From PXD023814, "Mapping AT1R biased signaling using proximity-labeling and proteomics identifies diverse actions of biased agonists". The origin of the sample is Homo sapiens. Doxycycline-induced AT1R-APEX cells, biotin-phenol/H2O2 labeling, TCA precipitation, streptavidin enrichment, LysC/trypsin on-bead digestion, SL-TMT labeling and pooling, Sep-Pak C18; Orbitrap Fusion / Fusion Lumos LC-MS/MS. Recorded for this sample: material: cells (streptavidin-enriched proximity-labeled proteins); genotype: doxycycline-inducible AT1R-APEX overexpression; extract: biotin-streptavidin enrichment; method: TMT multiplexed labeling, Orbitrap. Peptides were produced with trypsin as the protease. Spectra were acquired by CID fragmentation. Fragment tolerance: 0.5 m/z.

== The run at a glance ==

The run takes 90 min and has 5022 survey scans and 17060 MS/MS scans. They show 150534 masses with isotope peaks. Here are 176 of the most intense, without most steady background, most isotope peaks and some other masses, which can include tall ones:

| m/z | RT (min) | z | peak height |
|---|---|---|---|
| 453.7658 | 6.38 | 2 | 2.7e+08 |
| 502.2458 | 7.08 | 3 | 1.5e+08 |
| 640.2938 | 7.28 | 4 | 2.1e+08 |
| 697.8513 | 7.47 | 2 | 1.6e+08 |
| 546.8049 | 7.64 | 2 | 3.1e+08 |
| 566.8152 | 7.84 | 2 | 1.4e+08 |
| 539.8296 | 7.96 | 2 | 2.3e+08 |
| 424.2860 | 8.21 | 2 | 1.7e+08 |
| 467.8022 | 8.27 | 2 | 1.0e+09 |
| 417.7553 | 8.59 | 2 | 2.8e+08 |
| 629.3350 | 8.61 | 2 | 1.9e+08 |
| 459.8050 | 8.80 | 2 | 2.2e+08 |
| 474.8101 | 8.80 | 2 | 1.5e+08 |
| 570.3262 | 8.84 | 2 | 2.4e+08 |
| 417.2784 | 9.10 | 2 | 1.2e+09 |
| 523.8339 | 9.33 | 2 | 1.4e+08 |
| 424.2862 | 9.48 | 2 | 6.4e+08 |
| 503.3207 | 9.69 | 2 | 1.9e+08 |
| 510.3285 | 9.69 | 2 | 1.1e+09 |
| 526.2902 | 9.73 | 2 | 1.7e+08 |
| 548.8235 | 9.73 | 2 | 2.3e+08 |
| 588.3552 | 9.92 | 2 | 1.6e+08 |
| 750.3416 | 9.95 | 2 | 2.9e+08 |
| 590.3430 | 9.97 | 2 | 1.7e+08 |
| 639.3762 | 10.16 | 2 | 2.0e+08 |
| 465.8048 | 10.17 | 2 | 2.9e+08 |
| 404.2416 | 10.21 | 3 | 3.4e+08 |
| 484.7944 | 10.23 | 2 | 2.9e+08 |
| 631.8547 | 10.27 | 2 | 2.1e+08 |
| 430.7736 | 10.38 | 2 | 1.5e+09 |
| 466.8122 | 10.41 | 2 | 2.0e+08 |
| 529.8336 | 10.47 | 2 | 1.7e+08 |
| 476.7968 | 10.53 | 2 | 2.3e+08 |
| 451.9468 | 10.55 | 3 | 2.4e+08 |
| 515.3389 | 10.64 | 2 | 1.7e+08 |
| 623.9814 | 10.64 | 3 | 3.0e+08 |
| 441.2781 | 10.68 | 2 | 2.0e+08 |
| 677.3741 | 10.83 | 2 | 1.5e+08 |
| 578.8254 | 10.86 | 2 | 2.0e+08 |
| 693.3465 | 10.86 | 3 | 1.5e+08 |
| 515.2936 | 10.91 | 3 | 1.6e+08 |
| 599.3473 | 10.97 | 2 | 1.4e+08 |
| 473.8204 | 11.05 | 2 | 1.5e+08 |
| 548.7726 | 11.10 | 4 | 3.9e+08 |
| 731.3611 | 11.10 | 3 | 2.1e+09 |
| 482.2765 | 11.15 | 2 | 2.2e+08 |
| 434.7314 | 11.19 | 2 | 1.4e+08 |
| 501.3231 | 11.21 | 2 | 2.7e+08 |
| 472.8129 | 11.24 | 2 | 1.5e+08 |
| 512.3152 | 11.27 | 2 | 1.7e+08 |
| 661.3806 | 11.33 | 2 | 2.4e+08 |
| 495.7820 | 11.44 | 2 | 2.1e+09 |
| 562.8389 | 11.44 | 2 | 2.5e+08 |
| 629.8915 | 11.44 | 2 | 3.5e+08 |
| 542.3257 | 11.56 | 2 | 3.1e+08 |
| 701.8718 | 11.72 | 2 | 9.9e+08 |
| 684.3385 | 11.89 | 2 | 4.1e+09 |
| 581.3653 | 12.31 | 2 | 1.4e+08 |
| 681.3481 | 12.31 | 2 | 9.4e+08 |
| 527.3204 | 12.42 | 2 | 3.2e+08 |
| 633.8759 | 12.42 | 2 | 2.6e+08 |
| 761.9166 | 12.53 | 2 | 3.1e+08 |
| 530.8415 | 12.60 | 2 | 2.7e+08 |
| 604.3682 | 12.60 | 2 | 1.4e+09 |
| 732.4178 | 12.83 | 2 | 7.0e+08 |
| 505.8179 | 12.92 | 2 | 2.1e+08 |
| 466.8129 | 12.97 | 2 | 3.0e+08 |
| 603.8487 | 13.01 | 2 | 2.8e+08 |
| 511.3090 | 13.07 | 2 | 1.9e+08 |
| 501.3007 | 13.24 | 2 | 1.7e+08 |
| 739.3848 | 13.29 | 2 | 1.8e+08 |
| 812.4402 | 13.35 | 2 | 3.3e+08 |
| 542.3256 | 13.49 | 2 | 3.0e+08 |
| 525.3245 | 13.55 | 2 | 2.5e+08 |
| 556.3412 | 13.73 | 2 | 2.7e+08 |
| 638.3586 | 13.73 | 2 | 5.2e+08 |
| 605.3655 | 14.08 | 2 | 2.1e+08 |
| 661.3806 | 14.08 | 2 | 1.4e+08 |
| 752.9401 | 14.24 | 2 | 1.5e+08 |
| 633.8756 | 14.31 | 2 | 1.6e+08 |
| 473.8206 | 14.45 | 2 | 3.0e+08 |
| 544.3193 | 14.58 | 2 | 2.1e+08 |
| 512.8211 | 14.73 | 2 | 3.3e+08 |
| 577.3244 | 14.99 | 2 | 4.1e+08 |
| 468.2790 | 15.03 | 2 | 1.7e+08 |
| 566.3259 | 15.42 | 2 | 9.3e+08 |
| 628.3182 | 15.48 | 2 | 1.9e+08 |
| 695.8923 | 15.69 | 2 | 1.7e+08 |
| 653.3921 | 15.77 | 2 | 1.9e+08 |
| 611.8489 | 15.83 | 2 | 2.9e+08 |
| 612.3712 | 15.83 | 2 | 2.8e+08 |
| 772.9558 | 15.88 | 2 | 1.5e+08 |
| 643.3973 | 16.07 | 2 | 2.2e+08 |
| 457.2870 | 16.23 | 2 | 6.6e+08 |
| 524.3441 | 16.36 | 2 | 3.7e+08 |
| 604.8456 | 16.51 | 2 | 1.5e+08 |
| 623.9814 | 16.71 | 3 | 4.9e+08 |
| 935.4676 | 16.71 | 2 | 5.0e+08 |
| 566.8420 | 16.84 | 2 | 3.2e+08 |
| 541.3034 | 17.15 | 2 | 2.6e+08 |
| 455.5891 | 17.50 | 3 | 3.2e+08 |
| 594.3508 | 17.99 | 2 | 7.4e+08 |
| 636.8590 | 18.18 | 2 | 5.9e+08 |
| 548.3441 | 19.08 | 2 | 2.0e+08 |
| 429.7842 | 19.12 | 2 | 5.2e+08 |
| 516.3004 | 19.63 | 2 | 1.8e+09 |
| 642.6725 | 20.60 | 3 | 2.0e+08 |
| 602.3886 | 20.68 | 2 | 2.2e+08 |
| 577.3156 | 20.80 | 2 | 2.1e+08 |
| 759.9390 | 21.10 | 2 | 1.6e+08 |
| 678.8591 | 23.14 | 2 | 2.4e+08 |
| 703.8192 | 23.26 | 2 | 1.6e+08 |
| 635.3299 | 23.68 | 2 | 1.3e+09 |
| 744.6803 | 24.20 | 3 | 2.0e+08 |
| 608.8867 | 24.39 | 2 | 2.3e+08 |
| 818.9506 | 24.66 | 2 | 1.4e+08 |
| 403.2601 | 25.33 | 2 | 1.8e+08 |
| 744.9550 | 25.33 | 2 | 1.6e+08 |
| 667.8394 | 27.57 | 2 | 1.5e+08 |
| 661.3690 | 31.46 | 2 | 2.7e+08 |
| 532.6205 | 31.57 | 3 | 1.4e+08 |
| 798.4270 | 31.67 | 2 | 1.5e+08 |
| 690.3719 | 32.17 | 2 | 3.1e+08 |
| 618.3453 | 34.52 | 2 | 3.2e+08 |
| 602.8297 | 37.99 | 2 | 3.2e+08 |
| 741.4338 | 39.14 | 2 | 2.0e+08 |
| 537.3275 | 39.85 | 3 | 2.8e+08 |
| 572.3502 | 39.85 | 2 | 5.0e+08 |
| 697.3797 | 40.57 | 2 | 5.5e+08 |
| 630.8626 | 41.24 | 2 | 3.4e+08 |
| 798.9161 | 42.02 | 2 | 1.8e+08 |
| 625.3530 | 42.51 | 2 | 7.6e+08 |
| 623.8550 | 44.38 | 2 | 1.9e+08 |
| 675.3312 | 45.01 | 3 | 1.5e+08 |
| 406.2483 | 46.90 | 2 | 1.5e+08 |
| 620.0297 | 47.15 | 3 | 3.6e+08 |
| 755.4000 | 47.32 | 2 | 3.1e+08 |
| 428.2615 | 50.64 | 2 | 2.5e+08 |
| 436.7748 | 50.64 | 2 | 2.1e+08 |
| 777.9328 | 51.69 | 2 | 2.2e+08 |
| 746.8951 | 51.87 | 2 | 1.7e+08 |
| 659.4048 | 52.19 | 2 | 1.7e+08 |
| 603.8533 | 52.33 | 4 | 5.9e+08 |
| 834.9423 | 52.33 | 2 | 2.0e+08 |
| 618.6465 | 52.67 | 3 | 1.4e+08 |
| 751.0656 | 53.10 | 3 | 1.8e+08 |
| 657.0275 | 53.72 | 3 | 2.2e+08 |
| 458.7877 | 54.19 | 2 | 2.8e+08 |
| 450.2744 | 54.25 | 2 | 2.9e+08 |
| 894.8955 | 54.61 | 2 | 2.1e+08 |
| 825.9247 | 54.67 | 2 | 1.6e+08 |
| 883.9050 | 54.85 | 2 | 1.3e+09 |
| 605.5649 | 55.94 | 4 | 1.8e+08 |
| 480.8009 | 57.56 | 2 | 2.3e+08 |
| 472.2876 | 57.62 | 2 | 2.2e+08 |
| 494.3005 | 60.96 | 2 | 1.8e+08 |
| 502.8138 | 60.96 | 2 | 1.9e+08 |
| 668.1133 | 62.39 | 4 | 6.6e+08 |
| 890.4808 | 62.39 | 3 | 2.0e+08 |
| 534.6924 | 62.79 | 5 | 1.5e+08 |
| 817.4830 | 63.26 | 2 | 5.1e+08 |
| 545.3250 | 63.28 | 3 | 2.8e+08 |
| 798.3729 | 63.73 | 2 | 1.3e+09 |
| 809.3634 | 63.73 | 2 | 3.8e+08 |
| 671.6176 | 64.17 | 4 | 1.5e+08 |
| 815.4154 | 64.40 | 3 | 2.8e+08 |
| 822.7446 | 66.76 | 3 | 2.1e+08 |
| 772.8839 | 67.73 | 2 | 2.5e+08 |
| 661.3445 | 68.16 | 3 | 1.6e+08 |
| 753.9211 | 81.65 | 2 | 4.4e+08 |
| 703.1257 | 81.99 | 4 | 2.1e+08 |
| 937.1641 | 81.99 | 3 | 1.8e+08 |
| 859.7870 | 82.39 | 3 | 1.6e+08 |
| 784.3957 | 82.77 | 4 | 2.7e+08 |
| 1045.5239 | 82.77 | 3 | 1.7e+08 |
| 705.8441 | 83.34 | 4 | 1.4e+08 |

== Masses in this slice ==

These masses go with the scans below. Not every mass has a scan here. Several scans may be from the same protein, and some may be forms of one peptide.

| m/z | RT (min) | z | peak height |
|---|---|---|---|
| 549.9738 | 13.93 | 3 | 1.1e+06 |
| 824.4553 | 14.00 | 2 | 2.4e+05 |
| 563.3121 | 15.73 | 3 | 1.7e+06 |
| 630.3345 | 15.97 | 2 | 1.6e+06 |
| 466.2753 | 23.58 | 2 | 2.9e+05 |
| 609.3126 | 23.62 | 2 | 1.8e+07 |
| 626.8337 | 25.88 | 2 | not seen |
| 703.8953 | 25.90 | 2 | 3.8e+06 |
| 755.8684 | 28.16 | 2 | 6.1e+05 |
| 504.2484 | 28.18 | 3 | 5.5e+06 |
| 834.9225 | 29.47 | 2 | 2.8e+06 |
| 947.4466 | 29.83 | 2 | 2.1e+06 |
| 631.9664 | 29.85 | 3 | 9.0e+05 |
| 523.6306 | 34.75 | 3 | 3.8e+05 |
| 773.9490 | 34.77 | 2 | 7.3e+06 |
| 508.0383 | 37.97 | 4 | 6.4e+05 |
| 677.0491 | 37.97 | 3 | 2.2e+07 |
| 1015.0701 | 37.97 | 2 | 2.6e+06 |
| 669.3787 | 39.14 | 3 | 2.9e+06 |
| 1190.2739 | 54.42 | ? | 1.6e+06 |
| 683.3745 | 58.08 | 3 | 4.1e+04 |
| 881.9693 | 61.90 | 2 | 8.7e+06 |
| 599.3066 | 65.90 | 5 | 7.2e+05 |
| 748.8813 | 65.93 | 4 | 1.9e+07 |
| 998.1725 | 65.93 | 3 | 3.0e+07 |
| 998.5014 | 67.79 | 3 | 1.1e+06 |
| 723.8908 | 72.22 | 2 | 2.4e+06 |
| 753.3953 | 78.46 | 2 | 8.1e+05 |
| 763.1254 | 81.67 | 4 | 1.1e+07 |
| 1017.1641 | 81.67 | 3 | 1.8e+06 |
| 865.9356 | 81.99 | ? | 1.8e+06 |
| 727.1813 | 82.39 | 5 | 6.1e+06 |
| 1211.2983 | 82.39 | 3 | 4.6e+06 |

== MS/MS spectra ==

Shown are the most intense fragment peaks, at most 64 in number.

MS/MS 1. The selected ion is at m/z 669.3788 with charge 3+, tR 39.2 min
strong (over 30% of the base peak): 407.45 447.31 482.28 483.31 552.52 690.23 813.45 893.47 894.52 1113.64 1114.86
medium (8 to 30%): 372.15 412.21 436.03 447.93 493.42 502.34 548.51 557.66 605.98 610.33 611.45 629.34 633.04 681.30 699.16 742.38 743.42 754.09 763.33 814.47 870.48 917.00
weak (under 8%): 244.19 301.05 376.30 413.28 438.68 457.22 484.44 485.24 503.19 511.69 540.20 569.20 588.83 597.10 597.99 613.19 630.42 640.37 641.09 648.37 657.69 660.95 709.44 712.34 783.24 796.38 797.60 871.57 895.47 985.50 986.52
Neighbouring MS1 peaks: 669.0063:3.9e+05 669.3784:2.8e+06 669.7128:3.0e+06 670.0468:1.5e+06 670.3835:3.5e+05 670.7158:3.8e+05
Fragment assignments: 482.28: y4 | 610.33: y5 | 709.44: y6 | 796.38: y7 | 893.47: y8 | 447.31: y8 2+ | 633.04: y12 2+ | 457.22: b2 | 629.34: b4 | 742.38: b5 | 813.45: b6 | 407.45: b6 2+ | 870.48: b7 | 985.50: b8 | 493.42: b8 2+ | 1113.64: b9 | 557.66: b9 2+ | 605.98: b10 2+ | 699.16: b12 2+ | 763.33: b13 2+ | 917.00: b16 2+ | 502.34: y9-H2O 2+ | 540.20: b3-H2O | 548.51: b9-H2O 2+ | 640.37: b11-H2O 2+ | 754.09: b13-H2O 2+ | 483.31: y4 13C | 611.45: y5 13C | 630.42: b4 13C | 743.42: b5 13C | 814.47: b6 13C | 871.57: b7 13C | 894.52: y8 13C
Assignment: (tmt)-QVTALAGDQPSVQPPLR, 99%
Source protein: Filamin-A (FLNA, P21333)

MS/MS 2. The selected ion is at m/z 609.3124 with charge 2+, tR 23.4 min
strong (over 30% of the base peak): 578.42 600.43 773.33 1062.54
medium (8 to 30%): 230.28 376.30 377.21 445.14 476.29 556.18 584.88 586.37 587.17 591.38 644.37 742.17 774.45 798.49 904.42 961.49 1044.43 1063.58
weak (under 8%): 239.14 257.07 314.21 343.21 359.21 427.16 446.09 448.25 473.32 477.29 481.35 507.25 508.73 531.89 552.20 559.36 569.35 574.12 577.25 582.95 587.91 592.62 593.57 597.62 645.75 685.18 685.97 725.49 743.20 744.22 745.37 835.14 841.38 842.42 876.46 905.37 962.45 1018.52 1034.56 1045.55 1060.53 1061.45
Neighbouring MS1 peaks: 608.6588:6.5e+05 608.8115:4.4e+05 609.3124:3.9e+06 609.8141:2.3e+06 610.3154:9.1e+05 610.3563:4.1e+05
Fragment assignments: 257.07: y2 | 314.21: y3 | 445.14: y4 | 574.12: y5 | 742.17: y7 | 841.38: y8 | 377.21: b1 | 476.29: b2 | 644.37: b4 | 773.33: b5 | 904.42: b6 | 961.49: b7 | 1062.54: b8 | 239.14: y2-H2O | 427.16: y4-H2O | 556.18: y5-H2O | 1044.43: b8-H2O | 448.25: a2 | 876.46: a6 | 1034.56: a8 | 600.43: parent-H2O 2+ | 446.09: y4 13C | 477.29: b2 13C | 743.20: y7 13C | 774.45: b5 13C | 842.42: y8 13C | 905.37: b6 13C | 962.45: b7 13C | 1045.55: b8-H2O 13C | 1063.58: b8 13C
Assignment: (tmt)-FVPAEMGTH, 99%
Source protein: Filamin-A (FLNA, P21333)

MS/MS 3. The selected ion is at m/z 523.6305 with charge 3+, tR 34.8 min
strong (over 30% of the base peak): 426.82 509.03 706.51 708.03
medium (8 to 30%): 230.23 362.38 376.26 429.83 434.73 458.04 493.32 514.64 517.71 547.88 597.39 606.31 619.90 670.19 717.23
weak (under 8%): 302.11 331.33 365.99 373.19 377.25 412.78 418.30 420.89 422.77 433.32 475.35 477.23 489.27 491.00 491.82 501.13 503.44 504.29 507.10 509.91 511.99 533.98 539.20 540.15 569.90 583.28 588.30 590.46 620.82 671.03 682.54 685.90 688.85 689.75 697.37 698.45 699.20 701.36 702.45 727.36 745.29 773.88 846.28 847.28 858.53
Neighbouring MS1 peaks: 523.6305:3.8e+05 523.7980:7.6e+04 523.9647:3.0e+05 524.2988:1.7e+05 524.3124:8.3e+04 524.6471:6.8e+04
Fragment assignments: 376.26: y1 | 475.35: y2 | 701.36: y4 | 426.82: y5 2+ | 619.90: y8 2+ | 717.23: b4 | 434.73: b5 2+ | 547.88: b7 2+ | 597.39: b8 2+ | 517.71: parent-H2O 3+ | 377.25: y1 13C | 702.45: y4 13C
Assignment: (tmt)-TPC(cam)EEILVK(tmt) + a sodium ion in place of a proton (+21.982 Da) (site open), 90%
Source protein: Filamin-A (FLNA, P21333)

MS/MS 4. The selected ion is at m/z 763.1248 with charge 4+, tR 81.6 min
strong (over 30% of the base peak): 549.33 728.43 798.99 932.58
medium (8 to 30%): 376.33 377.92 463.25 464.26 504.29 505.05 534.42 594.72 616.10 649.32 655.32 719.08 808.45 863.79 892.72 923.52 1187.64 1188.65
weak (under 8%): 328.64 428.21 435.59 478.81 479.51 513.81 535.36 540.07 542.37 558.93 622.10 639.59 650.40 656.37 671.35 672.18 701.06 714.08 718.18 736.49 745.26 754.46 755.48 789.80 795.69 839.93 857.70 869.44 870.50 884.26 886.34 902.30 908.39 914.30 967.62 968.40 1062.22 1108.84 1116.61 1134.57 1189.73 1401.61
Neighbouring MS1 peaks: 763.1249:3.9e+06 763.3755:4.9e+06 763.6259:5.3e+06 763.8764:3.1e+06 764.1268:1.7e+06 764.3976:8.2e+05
Fragment assignments: 376.33: y1 | 463.25: y2 | 534.42: y3 | 649.32: y4 | 967.62: y15 2+ | 542.37: b4 | 655.32: b5 | 754.46: b6 | 377.92: b6 2+ | 869.44: b7 | 1116.61: b9 | 1187.64: b10 | 671.35: b12 2+ | 736.49: b6-H2O | 719.08: b13-H2O 2+ | 798.99: b14-H2O 2+ | 464.26: y2 13C | 535.36: y3 13C | 650.40: y4 13C | 755.48: b6 13C | 870.50: b7 13C | 1188.65: b10 13C
Assignment: (tmt)-ALGALVDSC(cam)APGLC(cam)PDWDSWDASK(tmt), 90%
Source protein: Filamin-A (FLNA, P21333)

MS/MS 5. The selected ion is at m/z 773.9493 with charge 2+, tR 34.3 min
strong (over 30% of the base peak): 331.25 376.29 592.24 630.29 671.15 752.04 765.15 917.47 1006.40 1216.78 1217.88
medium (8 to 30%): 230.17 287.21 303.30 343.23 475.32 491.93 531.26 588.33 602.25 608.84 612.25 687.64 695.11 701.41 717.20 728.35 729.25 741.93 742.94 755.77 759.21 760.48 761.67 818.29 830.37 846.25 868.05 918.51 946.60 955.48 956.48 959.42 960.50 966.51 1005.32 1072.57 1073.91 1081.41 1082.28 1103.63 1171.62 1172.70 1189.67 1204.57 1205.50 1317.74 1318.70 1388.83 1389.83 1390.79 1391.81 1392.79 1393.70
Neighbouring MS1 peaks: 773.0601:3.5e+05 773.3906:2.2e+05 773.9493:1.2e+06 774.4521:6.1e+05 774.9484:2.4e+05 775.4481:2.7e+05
Compared with scan 3, the neutral mass is about 21.99 Da lighter. Shared peaks include scan 3's b4, y1, y2 and y4. Moved by the same mass, divided by the ion's charge: that scan's y8 2+ to 608.84.
Fragment assignments: 376.29: y1 | 475.32: y2 | 701.41: y4 | 1216.78: y8 | 608.84: y8 2+ | 331.25: b1 | 717.20: b4 | 846.25: b5 | 959.42: b6 | 1072.57: b7 | 1171.62: b8 | 303.30: a1 | 588.33: b3 or y3 | 765.15: parent-H2O 2+ | 960.50: b6 13C | 1172.70: b8 13C | 1217.88: y8 13C
Assignment: (tmt)-TPC(cam)EEILVK(tmt), 99%
Source protein: Filamin-A (FLNA, P21333)

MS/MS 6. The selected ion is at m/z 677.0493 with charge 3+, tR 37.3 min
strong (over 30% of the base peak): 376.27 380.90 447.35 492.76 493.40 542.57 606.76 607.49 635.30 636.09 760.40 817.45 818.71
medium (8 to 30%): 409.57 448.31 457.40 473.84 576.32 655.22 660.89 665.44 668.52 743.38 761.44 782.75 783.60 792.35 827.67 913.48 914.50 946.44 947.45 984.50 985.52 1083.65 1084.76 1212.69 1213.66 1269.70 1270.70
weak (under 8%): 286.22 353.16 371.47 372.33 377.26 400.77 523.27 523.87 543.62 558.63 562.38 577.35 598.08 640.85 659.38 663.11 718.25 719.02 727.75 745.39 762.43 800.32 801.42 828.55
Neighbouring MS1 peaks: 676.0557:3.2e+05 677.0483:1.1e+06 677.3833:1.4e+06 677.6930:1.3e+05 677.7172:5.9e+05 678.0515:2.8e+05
Fragment assignments: 376.27: y1 | 447.35: y2 | 576.32: y3 | 760.40: y5 | 380.90: y5 2+ | 817.45: y6 | 946.44: y7 | 473.84: y7 2+ | 523.27: y8 2+ | 558.63: y9 2+ | 743.38: b7 | 913.48: b9 | 457.40: b9 2+ | 984.50: b10 | 492.76: b10 2+ | 1083.65: b11 | 542.57: b11 2+ | 1212.69: b12 | 606.76: b12 2+ | 1269.70: b13 | 635.30: b13 2+ | 792.35: b16 2+ | 818.71: b17-H2O 2+ | 827.67: b17 2+ or y16-H2O 2+ | 377.26: y1 13C | 448.31: y2 13C | 577.35: y3 13C | 761.44: y5 13C | 914.50: b9 13C | 985.52: b10 13C
Assignment: (tmt)-GAGTGGLGLAVEGPSEAK(tmt), 99%
Source protein: Filamin-A (FLNA, P21333)

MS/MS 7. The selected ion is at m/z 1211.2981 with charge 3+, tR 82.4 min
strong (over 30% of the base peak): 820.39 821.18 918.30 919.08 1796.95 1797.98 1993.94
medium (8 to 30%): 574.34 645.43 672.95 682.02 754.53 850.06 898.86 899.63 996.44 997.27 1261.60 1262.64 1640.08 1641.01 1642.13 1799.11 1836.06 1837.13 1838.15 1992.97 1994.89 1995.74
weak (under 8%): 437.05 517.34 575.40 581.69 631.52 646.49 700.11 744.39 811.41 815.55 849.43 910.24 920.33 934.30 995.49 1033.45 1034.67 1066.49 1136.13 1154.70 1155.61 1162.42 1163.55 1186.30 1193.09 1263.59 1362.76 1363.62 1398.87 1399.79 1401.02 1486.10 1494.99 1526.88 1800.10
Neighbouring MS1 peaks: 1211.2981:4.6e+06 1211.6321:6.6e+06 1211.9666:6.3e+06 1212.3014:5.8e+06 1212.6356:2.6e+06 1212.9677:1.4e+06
Fragment assignments: 574.34: y3 | 645.43: y4 | 744.39: y5 | 815.55: y6 | 1154.70: y9 | 1398.87: y11 | 700.11: y11 2+ | 1640.08: y14 | 820.39: y14 2+ | 1836.06: y16 | 918.30: y16 2+ | 996.44: y18 2+ | 1186.30: y21 2+ | 1033.45: b7 | 1162.42: b8 | 1261.60: b9 | 1362.76: b10 | 682.02: b10 2+ | 849.43: b13 2+ | 1796.95: b14 | 898.86: b14 2+ | 1992.97: b16 | 517.34: a3 | 575.40: y3 13C | 646.49: y4 13C | 1155.61: y9 13C | 1163.55: b8 13C | 1262.64: b9 13C | 1399.79: y11 13C | 1797.98: b14 13C | 1837.13: y16 13C | 1993.94: b16 13C
Assignment: (tmt)-EEGPYEVEVTYDGVPVPGSPFPLEAVAPTK(tmt), 99%
Source protein: Filamin-A (FLNA, P21333)

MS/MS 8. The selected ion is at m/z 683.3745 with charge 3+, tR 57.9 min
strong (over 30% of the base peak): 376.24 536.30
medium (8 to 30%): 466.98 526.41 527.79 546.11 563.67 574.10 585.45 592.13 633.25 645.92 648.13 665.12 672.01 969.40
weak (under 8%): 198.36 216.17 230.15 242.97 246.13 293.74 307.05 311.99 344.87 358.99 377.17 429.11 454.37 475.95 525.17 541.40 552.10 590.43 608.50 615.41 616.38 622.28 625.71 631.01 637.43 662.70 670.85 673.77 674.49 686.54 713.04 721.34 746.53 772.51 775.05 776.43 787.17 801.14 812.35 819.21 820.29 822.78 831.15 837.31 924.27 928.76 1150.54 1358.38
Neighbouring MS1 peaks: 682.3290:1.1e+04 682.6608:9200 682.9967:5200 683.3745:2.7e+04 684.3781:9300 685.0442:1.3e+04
Fragment assignments: nothing assigned
Assignment: unknown

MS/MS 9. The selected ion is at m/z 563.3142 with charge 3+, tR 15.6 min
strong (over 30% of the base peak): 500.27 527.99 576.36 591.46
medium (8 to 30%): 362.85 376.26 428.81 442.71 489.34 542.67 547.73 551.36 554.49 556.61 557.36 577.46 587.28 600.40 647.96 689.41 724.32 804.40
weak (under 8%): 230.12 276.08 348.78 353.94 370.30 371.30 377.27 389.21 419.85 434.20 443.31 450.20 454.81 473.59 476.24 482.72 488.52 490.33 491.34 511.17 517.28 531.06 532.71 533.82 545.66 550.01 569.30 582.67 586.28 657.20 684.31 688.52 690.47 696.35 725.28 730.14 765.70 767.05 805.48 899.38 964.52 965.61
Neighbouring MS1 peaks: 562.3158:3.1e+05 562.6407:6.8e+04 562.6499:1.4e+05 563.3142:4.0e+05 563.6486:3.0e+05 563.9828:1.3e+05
Fragment assignments: 376.26: y1 | 489.34: y2 | 576.36: y3 | 689.41: y4 | 804.40: y5 | 964.52: y6 | 482.72: y6 2+ | 551.36: y7 2+ | 443.31: b2 | 587.28: b4 | 724.32: b5 | 362.85: b5 2+ | 442.71: b6 2+ | 600.40: b9 2+ | 491.34: b7-H2O 2+ | 547.73: b8-H2O 2+ | 591.46: b9-H2O 2+ | 647.96: b10-H2O 2+ | 500.27: b3 or b7 2+ | 377.27: y1 13C | 490.33: y2 13C | 577.46: y3 13C | 690.47: y4 13C | 725.28: b5 13C | 805.48: y5 13C | 965.61: y6 13C
Assignment: (tmt)-NVGSHC(cam)DLSLK(tmt), 90%
Source protein: Filamin-A (FLNA, P21333)

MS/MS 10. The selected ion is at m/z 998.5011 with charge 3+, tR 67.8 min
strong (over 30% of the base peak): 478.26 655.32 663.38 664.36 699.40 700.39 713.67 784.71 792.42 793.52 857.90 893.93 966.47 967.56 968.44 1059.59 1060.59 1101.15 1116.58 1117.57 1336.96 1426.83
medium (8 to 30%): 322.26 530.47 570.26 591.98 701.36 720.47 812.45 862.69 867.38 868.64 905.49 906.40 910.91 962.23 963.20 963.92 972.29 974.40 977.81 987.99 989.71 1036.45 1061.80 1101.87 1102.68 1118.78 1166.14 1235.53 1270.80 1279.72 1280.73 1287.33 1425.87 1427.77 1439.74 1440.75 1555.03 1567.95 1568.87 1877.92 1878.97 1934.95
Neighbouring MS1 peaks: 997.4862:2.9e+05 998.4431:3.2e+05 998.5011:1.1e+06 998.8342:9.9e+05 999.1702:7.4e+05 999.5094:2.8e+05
Fragment assignments: 322.26: y2 | 478.26: y4 | 663.38: y6 | 792.42: y7 | 905.49: y8 | 1059.59: y10 | 530.47: y10 2+ | 1116.58: y11 | 1279.72: y12 | 1439.74: y13 | 720.47: y13 2+ | 1568.87: y14 | 784.71: y14 2+ | 906.40: y17 2+ | 570.26: b3 | 699.40: b4 | 867.38: b6 | 966.47: b7 | 591.98: b9 2+ | 1425.87: b12 | 857.90: b14 2+ | 1877.92: b15 | 1934.95: b16 | 1101.87: b19 2+ | 1166.14: b20 2+ | 1287.33: b23 2+ | 1336.96: b24 2+ | 793.52: y7 13C | 1280.73: y12 13C | 1440.75: y13 13C | 1878.97: b15 13C
Assignment: (tmt)-LQVEPAVDTSGVQ(deam)C(cam)YGPGIEGQGVFR, 60%; alternatively (tmt)-LQ(deam)VEPAVDTSGVQC(cam)YGPGIEGQGVFR, 10%
Localization is not certain.
Source protein: Filamin-A (FLNA, P21333), if the peptide is right

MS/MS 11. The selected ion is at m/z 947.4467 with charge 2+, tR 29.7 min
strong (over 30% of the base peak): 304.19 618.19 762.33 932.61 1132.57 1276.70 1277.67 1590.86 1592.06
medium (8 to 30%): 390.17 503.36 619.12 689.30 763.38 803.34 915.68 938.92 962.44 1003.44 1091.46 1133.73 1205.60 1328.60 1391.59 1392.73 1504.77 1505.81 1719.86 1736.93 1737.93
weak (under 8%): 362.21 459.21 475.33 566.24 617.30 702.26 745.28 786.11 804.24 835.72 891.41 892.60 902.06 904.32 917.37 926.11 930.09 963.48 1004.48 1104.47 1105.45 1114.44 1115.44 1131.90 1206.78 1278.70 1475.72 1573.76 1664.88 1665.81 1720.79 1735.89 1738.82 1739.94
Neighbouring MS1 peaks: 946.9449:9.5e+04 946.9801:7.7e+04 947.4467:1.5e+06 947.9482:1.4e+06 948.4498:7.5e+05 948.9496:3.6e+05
Fragment assignments: 304.19: y2 | 566.24: y4 | 762.33: y6 | 891.41: y7 | 962.44: y8 | 1091.46: y9 | 1205.60: y10 | 1276.70: y11 | 1391.59: y12 | 1504.77: y13 | 390.17: b1 | 503.36: b2 | 618.19: b3 | 689.30: b4 | 803.34: b5 | 932.61: b6 | 1003.44: b7 | 1132.57: b8 | 1328.60: b10 | 1475.72: b11 | 1590.86: b12 | 1719.86: b13 | 745.28: y6-NH3 | 1114.44: b8-H2O | 1115.44: b8-NH3 | 1573.76: b12-NH3 | 362.21: a1 | 475.33: a2 | 904.32: a6 | 1104.47: a8 | 619.12: b3 13C | 763.38: y6 13C | 804.24: b5 13C | 892.60: y7 13C | 963.48: y8 13C | 1004.48: b7 13C | 1133.73: b8 13C | 1206.78: y10 13C | 1277.67: y11 13C | 1392.73: y12 13C | 1505.81: y13 13C | 1592.06: b12 13C | 1720.79: b13 13C
Assignment: (tmt)-C(cam)LDANEAEPVFDER, 99%
Source protein: Anion exchange protein 2 (SLC4A2, P04920)

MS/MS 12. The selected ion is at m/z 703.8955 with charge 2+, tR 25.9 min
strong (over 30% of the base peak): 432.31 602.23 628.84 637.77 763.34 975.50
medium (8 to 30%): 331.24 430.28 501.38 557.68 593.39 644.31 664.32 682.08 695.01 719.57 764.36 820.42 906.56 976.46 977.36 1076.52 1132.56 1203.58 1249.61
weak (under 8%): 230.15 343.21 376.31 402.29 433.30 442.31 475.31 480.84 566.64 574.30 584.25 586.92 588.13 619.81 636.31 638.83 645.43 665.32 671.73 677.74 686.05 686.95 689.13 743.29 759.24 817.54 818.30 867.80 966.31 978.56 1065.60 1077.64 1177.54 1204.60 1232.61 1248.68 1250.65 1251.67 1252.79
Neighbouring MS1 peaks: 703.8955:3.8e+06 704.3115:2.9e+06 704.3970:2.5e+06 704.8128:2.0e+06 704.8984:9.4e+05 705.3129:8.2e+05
Fragment assignments: 432.31: y4 | 644.31: y6 | 743.29: y7 | 906.56: y8 | 977.36: y9 | 1076.52: y10 | 331.24: b1 | 430.28: b2 | 501.38: b3 | 664.32: b4 | 763.34: b5 | 975.50: b7 | 1232.61: b10 | 402.29: a2 | 636.31: a4 | 695.01: parent-H2O 2+ | 433.30: y4 13C | 645.43: y6 13C | 665.32: b4 13C | 764.36: b5 13C | 976.46: b7 13C | 978.56: y9 13C | 1077.64: y10 13C
Assignment: (tmt)-TVAYVPDVTGR, 99%
Source protein: Filamin-A (FLNA, P21333)

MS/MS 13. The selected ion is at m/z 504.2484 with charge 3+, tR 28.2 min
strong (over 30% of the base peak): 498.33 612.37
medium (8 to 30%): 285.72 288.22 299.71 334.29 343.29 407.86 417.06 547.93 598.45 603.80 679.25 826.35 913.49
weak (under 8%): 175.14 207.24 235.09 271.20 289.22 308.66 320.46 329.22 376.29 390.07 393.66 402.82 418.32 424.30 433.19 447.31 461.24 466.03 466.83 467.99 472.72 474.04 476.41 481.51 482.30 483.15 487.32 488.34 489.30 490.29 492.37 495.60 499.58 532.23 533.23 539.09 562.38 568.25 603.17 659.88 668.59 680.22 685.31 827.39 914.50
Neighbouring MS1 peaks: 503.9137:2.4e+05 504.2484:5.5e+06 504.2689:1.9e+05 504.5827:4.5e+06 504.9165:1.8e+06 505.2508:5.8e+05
Fragment assignments: 288.22: y2 | 532.23: y4 | 679.25: y5 | 826.35: y6 | 913.49: y7 | 390.07: b1 | 461.24: b2 | 598.45: b3 | 299.71: b3 2+ | 343.29: b4 2+ | 490.29: b6 2+ | 547.93: b7 2+ | 612.37: b8 2+ | 334.29: b4-H2O 2+ | 407.86: b5-H2O 2+ | 433.19: a2 | 417.06: y3 or b5 2+ | 498.33: parent-H2O 3+ | 533.23: y4 13C | 680.22: y5 13C | 827.39: y6 13C | 914.50: y7 13C
Assignment: (tmt)-C(cam)AHSFFDELR, 99%
Source protein: Glycogen synthase kinase-3 alpha (GSK3A, P49840) (or a close relative)

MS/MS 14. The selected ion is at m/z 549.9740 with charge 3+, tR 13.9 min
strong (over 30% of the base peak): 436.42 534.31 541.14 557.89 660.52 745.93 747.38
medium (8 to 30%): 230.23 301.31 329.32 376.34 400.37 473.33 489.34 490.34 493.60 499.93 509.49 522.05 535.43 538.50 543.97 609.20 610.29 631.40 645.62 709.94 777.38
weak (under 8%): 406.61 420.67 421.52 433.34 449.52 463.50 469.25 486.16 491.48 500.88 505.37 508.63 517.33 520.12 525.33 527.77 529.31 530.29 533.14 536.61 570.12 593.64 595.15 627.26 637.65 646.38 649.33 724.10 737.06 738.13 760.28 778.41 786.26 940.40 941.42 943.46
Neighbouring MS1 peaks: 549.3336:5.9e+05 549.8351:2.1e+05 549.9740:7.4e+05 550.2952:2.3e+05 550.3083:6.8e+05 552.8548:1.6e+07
Fragment assignments: 376.34: y1 | 463.50: y2 | 534.31: y3 | 649.33: y4 | 660.52: y10 2+ | 329.32: b1 | 525.33: b3 | 400.37: b5 2+ | 557.89: b8 2+ | 517.33: y3-NH3 | 631.40: y4-H2O | 301.31: a1 | 543.97: parent-H2O 3+
Assignment: (tmt)-VPVHDVTDASK(tmt) with a sodium ion in place of a proton (+21.982 Da); the site is not settled, 90%
Source protein: Filamin-A (FLNA, P21333)

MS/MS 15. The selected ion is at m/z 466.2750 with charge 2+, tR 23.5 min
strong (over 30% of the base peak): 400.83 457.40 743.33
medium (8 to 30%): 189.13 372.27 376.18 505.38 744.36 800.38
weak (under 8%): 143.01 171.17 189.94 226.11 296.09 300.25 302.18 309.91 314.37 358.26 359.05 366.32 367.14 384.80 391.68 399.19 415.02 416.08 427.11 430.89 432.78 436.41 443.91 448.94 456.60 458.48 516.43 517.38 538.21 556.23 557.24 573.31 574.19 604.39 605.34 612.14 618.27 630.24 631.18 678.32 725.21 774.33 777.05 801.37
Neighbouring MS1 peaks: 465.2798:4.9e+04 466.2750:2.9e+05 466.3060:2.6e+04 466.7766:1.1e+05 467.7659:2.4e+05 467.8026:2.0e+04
Fragment assignments: 189.13: y2 | 302.18: y3 | 416.08: y5 | 358.26: b2 | 516.43: b4 | 573.31: b5 | 630.24: b6 | 743.33: b7 | 800.38: b8 | 457.40: parent-H2O 2+ | 517.38: b4 13C | 631.18: b6 13C | 744.36: b7 13C | 801.37: b8 13C
Assignment: (tmt)-GAGTGGLGL, 99%
Source protein: Filamin-A (FLNA, P21333) (or a close relative)

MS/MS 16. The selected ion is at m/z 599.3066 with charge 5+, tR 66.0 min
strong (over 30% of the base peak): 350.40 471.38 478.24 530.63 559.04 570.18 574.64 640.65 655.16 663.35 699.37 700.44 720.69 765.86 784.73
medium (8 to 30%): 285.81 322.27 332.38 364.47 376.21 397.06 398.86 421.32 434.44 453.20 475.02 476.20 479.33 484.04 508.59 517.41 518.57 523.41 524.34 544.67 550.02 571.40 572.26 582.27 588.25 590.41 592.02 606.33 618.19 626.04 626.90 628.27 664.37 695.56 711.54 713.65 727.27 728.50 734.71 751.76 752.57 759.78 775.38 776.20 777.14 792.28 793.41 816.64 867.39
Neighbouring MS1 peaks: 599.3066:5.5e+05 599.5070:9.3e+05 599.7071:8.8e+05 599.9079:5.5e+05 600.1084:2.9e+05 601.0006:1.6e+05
Fragment assignments: 322.27: y2 | 421.32: y3 | 478.24: y4 | 606.33: y5 | 663.35: y6 | 792.28: y7 | 559.04: y11 2+ | 720.69: y13 2+ | 784.73: y14 2+ | 471.38: b2 | 570.18: b3 | 699.37: b4 | 867.39: b6 | 453.20: b2-H2O or y8 2+ | 479.33: y4 13C | 664.37: y6 13C | 700.44: b4 13C | 793.41: y7 13C
Assignment: (tmt)-LQVEPAVDTSGVQC(cam)YGPGIEGQGVFR, 99%
Source protein: Filamin-A (FLNA, P21333)

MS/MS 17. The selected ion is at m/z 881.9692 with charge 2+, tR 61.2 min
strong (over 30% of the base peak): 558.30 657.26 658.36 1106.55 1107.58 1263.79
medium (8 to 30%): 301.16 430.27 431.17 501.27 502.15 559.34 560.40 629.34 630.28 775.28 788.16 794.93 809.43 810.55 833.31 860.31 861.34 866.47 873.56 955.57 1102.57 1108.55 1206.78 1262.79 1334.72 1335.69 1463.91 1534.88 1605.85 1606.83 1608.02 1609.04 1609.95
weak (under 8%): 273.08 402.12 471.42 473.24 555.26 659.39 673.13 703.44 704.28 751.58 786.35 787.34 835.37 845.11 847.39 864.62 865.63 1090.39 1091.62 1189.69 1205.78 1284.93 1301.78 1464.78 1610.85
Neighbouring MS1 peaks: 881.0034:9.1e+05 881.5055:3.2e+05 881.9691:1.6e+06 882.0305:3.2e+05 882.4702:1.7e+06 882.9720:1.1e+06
Fragment assignments: 809.43: y6 | 1106.55: y9 | 1262.79: y11 | 301.16: b1 | 430.27: b2 | 501.27: b3 | 558.30: b4 | 657.26: b5 | 1301.78: b11 | 273.08: a1 | 402.12: a2 | 473.24: a3 | 629.34: a5 | 431.17: b2 13C | 559.34: b4 13C
Assignment: (tmt)-AEAGVPAEFSIWTR, 99%
Source protein: Filamin-A (FLNA, P21333)

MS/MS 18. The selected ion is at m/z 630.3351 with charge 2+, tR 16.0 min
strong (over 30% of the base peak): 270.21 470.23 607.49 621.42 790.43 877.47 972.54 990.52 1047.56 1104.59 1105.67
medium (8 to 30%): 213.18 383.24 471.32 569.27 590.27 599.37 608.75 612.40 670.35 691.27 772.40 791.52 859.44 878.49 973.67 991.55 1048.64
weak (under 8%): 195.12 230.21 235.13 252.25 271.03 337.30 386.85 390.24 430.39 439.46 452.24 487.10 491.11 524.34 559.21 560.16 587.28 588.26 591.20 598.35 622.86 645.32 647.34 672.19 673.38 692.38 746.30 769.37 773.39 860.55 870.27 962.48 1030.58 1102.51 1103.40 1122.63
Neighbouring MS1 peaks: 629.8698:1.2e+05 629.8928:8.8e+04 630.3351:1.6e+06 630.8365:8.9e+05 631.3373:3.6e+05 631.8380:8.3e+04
Fragment assignments: 213.18: y2 | 270.21: y3 | 383.24: y4 | 470.23: y5 | 569.27: y6 | 670.35: y7 | 769.37: y8 | 390.24: b1 | 491.11: b2 | 590.27: b3 | 691.27: b4 | 790.43: b5 | 877.47: b6 | 990.52: b7 | 1047.56: b8 | 1104.59: b9 | 195.12: y2-H2O | 452.24: y5-H2O | 673.38: b4-H2O | 772.40: b5-H2O | 859.44: b6-H2O | 972.54: b7-H2O | 621.42: parent-H2O 2+ | 471.32: y5 13C | 591.20: b3 13C | 692.38: b4 13C | 773.39: b5-H2O 13C | 791.52: b5 13C | 860.55: b6-H2O 13C | 878.49: b6 13C | 973.67: b7-H2O 13C | 991.55: b7 13C | 1048.64: b8 13C | 1105.67: b9 13C
Assignment: (tmt)-C(cam)TVTVSIGGH, 99%
Source protein: Filamin-A (FLNA, P21333)

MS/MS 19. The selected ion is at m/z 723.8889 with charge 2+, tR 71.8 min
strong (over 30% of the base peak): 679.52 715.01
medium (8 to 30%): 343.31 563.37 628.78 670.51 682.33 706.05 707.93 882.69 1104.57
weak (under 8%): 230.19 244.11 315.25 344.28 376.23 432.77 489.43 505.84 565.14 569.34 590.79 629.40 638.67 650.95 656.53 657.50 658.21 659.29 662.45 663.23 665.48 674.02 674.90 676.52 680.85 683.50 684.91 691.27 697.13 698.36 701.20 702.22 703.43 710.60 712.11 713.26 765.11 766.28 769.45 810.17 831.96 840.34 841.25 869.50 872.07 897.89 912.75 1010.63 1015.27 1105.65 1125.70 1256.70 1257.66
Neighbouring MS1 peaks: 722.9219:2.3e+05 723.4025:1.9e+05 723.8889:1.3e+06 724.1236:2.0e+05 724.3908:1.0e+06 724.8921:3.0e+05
Fragment assignments: 1104.57: y10 | 343.31: b1 | 569.34: b3 | 682.33: b4 | 769.45: b5 | 882.69: b6 | 1010.63: b7 | 1125.70: b8 | 1256.70: b9 | 315.25: a1 | 715.01: parent-H2O 2+ | 683.50: b4 13C | 1105.65: y10 13C | 1257.66: b9 13C
Assignment: (tmt)-IPEISIQDMTA, 99%
Source protein: Filamin-A (FLNA, P21333)

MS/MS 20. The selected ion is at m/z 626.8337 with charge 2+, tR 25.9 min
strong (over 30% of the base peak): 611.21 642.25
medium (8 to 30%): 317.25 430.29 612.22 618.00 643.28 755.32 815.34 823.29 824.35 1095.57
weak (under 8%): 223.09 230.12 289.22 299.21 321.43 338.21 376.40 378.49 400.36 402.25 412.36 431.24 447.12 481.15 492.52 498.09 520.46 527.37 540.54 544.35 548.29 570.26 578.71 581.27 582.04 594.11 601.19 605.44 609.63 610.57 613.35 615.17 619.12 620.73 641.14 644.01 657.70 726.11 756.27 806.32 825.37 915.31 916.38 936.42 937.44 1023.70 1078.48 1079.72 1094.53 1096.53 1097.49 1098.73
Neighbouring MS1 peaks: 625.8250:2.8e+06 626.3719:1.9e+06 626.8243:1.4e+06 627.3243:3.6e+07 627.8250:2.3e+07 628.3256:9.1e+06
Fragment assignments: 338.21: y2 | 498.09: y3 | 611.21: y4 | 823.29: y6 | 936.42: y7 | 317.25: b1 | 430.29: b2 | 642.25: b4 | 755.32: b5 | 915.31: b6 | 1078.48: b7 | 481.15: y3-NH3 | 594.11: y4-NH3 | 806.32: y6-NH3 | 402.25: a2 | 618.00: parent-H2O 2+ | 431.24: b2 13C | 612.22: y4 13C | 643.28: b4 13C | 756.27: b5 13C | 824.35: y6 13C | 916.38: b6 13C | 937.44: y7 13C
Assignment: (tmt)-SLPDIC(cam)YR, 99%
Source protein: CCHC-type zinc finger nucleic acid binding protein (CNBP, P62633)

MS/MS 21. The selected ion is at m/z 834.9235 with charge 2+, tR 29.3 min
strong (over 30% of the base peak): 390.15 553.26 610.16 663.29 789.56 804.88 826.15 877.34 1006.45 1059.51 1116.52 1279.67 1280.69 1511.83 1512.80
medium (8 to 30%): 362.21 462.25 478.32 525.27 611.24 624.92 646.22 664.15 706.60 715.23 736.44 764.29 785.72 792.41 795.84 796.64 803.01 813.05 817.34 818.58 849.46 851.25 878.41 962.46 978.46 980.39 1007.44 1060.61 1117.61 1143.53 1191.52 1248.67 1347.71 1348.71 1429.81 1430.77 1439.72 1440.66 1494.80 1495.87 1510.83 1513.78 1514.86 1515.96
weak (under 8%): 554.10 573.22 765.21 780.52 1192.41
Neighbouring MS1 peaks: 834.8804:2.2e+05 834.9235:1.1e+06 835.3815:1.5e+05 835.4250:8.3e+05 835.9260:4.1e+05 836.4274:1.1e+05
Compared with scan 16, the neutral mass is about 1323.66 Da lighter. Recurring here: scan 16's y4, y6 and y7.
Fragment assignments: 478.32: y4 | 663.29: y6 | 792.41: y7 | 962.46: y9 | 1059.51: y10 | 1116.52: y11 | 1279.67: y12 | 390.15: b1 | 553.26: b2 | 610.16: b3 | 764.29: b5 | 877.34: b6 | 1006.45: b7 | 1191.52: b9 | 1248.67: b10 | 1347.71: b11 | 1494.80: b12 | 362.21: a1 | 525.27: a2 | 978.46: a7 | 826.15: parent-H2O 2+ | 554.10: b2 13C | 611.24: b3 13C | 664.15: y6 13C | 765.21: b5 13C | 878.41: b6 13C | 1007.44: b7 13C | 1060.61: y10 13C | 1117.61: y11 13C | 1192.41: b9 13C | 1280.69: y12 13C | 1348.71: b11 13C | 1495.87: b12 13C
Assignment: (tmt)-C(cam)YGPGIEGQGVFR, 99%
Source protein: Filamin-A (FLNA, P21333)

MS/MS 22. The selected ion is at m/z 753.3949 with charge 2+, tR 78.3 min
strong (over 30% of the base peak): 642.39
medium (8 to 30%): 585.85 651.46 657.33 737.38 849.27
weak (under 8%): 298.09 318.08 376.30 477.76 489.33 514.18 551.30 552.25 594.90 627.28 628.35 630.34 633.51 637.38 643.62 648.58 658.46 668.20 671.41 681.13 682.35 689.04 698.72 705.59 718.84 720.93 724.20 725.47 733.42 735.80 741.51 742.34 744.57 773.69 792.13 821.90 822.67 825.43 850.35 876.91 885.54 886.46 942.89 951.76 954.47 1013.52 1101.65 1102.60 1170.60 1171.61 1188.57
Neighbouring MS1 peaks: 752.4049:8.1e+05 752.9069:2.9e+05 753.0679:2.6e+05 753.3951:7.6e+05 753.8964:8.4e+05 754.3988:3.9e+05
Relative to scan 17, this peptide measures about 257.15 Da lighter. Recurring here: scan 17's b5. Moved by the same mass: that scan's y6 to 552.25 (y4 here), y9 to 849.27 (y7 here).
Fragment assignments: 552.25: y4 | 849.27: y7 | 657.33: b5 | 825.43: b7 | 954.47: b8 | 1101.65: b9 | 737.38: b6-NH3 | 1170.60: b10-H2O | 744.57: parent-H2O 2+ | 658.46: b5 13C | 850.35: y7 13C | 1102.60: b9 13C | 1171.61: b10-H2O 13C
Assignment: (tmt)-AEAGVPAEFSIW, 85%
Source protein: Filamin-A (FLNA, P21333)

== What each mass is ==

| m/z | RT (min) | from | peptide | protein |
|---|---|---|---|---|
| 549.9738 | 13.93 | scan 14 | (tmt)-VPVHDVTDASK(tmt), carrying a sodium ion in place of a proton (+21.982 Da) at an undetermined site | FLNA |
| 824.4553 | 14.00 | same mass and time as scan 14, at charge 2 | (tmt)-VPVHDVTDASK(tmt), carrying a sodium ion in place of a proton (+21.982 Da) at an undetermined site | FLNA |
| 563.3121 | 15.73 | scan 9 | (tmt)-NVGSHC(cam)DLSLK(tmt) | FLNA |
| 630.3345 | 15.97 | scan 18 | (tmt)-C(cam)TVTVSIGGH | FLNA |
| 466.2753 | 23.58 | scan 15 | (tmt)-GAGTGGLGL | FLNA (or a close relative) |
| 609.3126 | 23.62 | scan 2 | (tmt)-FVPAEMGTH | FLNA |
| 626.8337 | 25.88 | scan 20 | (tmt)-SLPDIC(cam)YR | CNBP |
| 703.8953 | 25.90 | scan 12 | (tmt)-TVAYVPDVTGR | FLNA |
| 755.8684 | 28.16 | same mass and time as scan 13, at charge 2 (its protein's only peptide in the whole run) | (tmt)-C(cam)AHSFFDELR | GSK3A (or a close relative) (rests on one peptide) |
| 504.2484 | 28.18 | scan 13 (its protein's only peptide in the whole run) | (tmt)-C(cam)AHSFFDELR | GSK3A (or a close relative) (rests on one peptide) |
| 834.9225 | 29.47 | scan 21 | (tmt)-C(cam)YGPGIEGQGVFR | FLNA |
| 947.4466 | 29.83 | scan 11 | (tmt)-C(cam)LDANEAEPVFDER | SLC4A2 |
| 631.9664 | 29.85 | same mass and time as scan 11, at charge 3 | (tmt)-C(cam)LDANEAEPVFDER | SLC4A2 |
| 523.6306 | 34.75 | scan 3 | (tmt)-TPC(cam)EEILVK(tmt) with a sodium ion in place of a proton (+21.982 Da); the site is not settled | FLNA |
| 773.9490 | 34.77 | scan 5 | (tmt)-TPC(cam)EEILVK(tmt) | FLNA |
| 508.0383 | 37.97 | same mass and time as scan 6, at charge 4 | (tmt)-GAGTGGLGLAVEGPSEAK(tmt) | FLNA |
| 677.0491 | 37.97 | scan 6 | (tmt)-GAGTGGLGLAVEGPSEAK(tmt) | FLNA |
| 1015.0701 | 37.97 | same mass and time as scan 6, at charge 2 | (tmt)-GAGTGGLGLAVEGPSEAK(tmt) | FLNA |
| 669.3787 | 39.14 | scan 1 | (tmt)-QVTALAGDQPSVQPPLR | FLNA |
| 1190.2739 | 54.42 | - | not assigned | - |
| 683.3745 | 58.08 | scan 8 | not assigned | - |
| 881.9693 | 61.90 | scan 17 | (tmt)-AEAGVPAEFSIWTR | FLNA |
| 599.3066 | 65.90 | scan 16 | (tmt)-LQVEPAVDTSGVQC(cam)YGPGIEGQGVFR | FLNA |
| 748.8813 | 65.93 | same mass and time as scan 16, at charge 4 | (tmt)-LQVEPAVDTSGVQC(cam)YGPGIEGQGVFR | FLNA |
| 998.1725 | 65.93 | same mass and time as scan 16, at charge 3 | (tmt)-LQVEPAVDTSGVQC(cam)YGPGIEGQGVFR | FLNA |
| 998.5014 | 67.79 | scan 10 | (tmt)-LQVEPAVDTSGVQ(deam)C(cam)YGPGIEGQGVFR (uncertain) | FLNA, if the peptide is right |
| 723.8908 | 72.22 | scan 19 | (tmt)-IPEISIQDMTA | FLNA |
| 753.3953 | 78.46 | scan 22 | (tmt)-AEAGVPAEFSIW | FLNA |
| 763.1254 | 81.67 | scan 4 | (tmt)-ALGALVDSC(cam)APGLC(cam)PDWDSWDASK(tmt) | FLNA |
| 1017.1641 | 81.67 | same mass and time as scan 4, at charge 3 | (tmt)-ALGALVDSC(cam)APGLC(cam)PDWDSWDASK(tmt) | FLNA |
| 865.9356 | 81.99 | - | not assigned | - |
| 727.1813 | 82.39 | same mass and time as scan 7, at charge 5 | (tmt)-EEGPYEVEVTYDGVPVPGSPFPLEAVAPTK(tmt) | FLNA |
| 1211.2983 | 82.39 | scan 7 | (tmt)-EEGPYEVEVTYDGVPVPGSPFPLEAVAPTK(tmt) | FLNA |

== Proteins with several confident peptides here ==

- Scans 1, 2, 3, 4, 5, 6, 7, 9, 12, 14, 15, 16, 17, 18, 19, 21 and 22: 16 peptides of Filamin-A (FLNA, P21333). These scans cover residues 197-220, 1037-1066, 1094-1102, 1247-1272, 1382-1399, 1440-1450, 1605-1615, 1645-1654, 1737-1753, 2155-2176, 2202-2210, 2251-2264 and 2599-2607 of its 2647 residues. 1 of the peptides could also come from a close relative. Scan 10 may belong here too.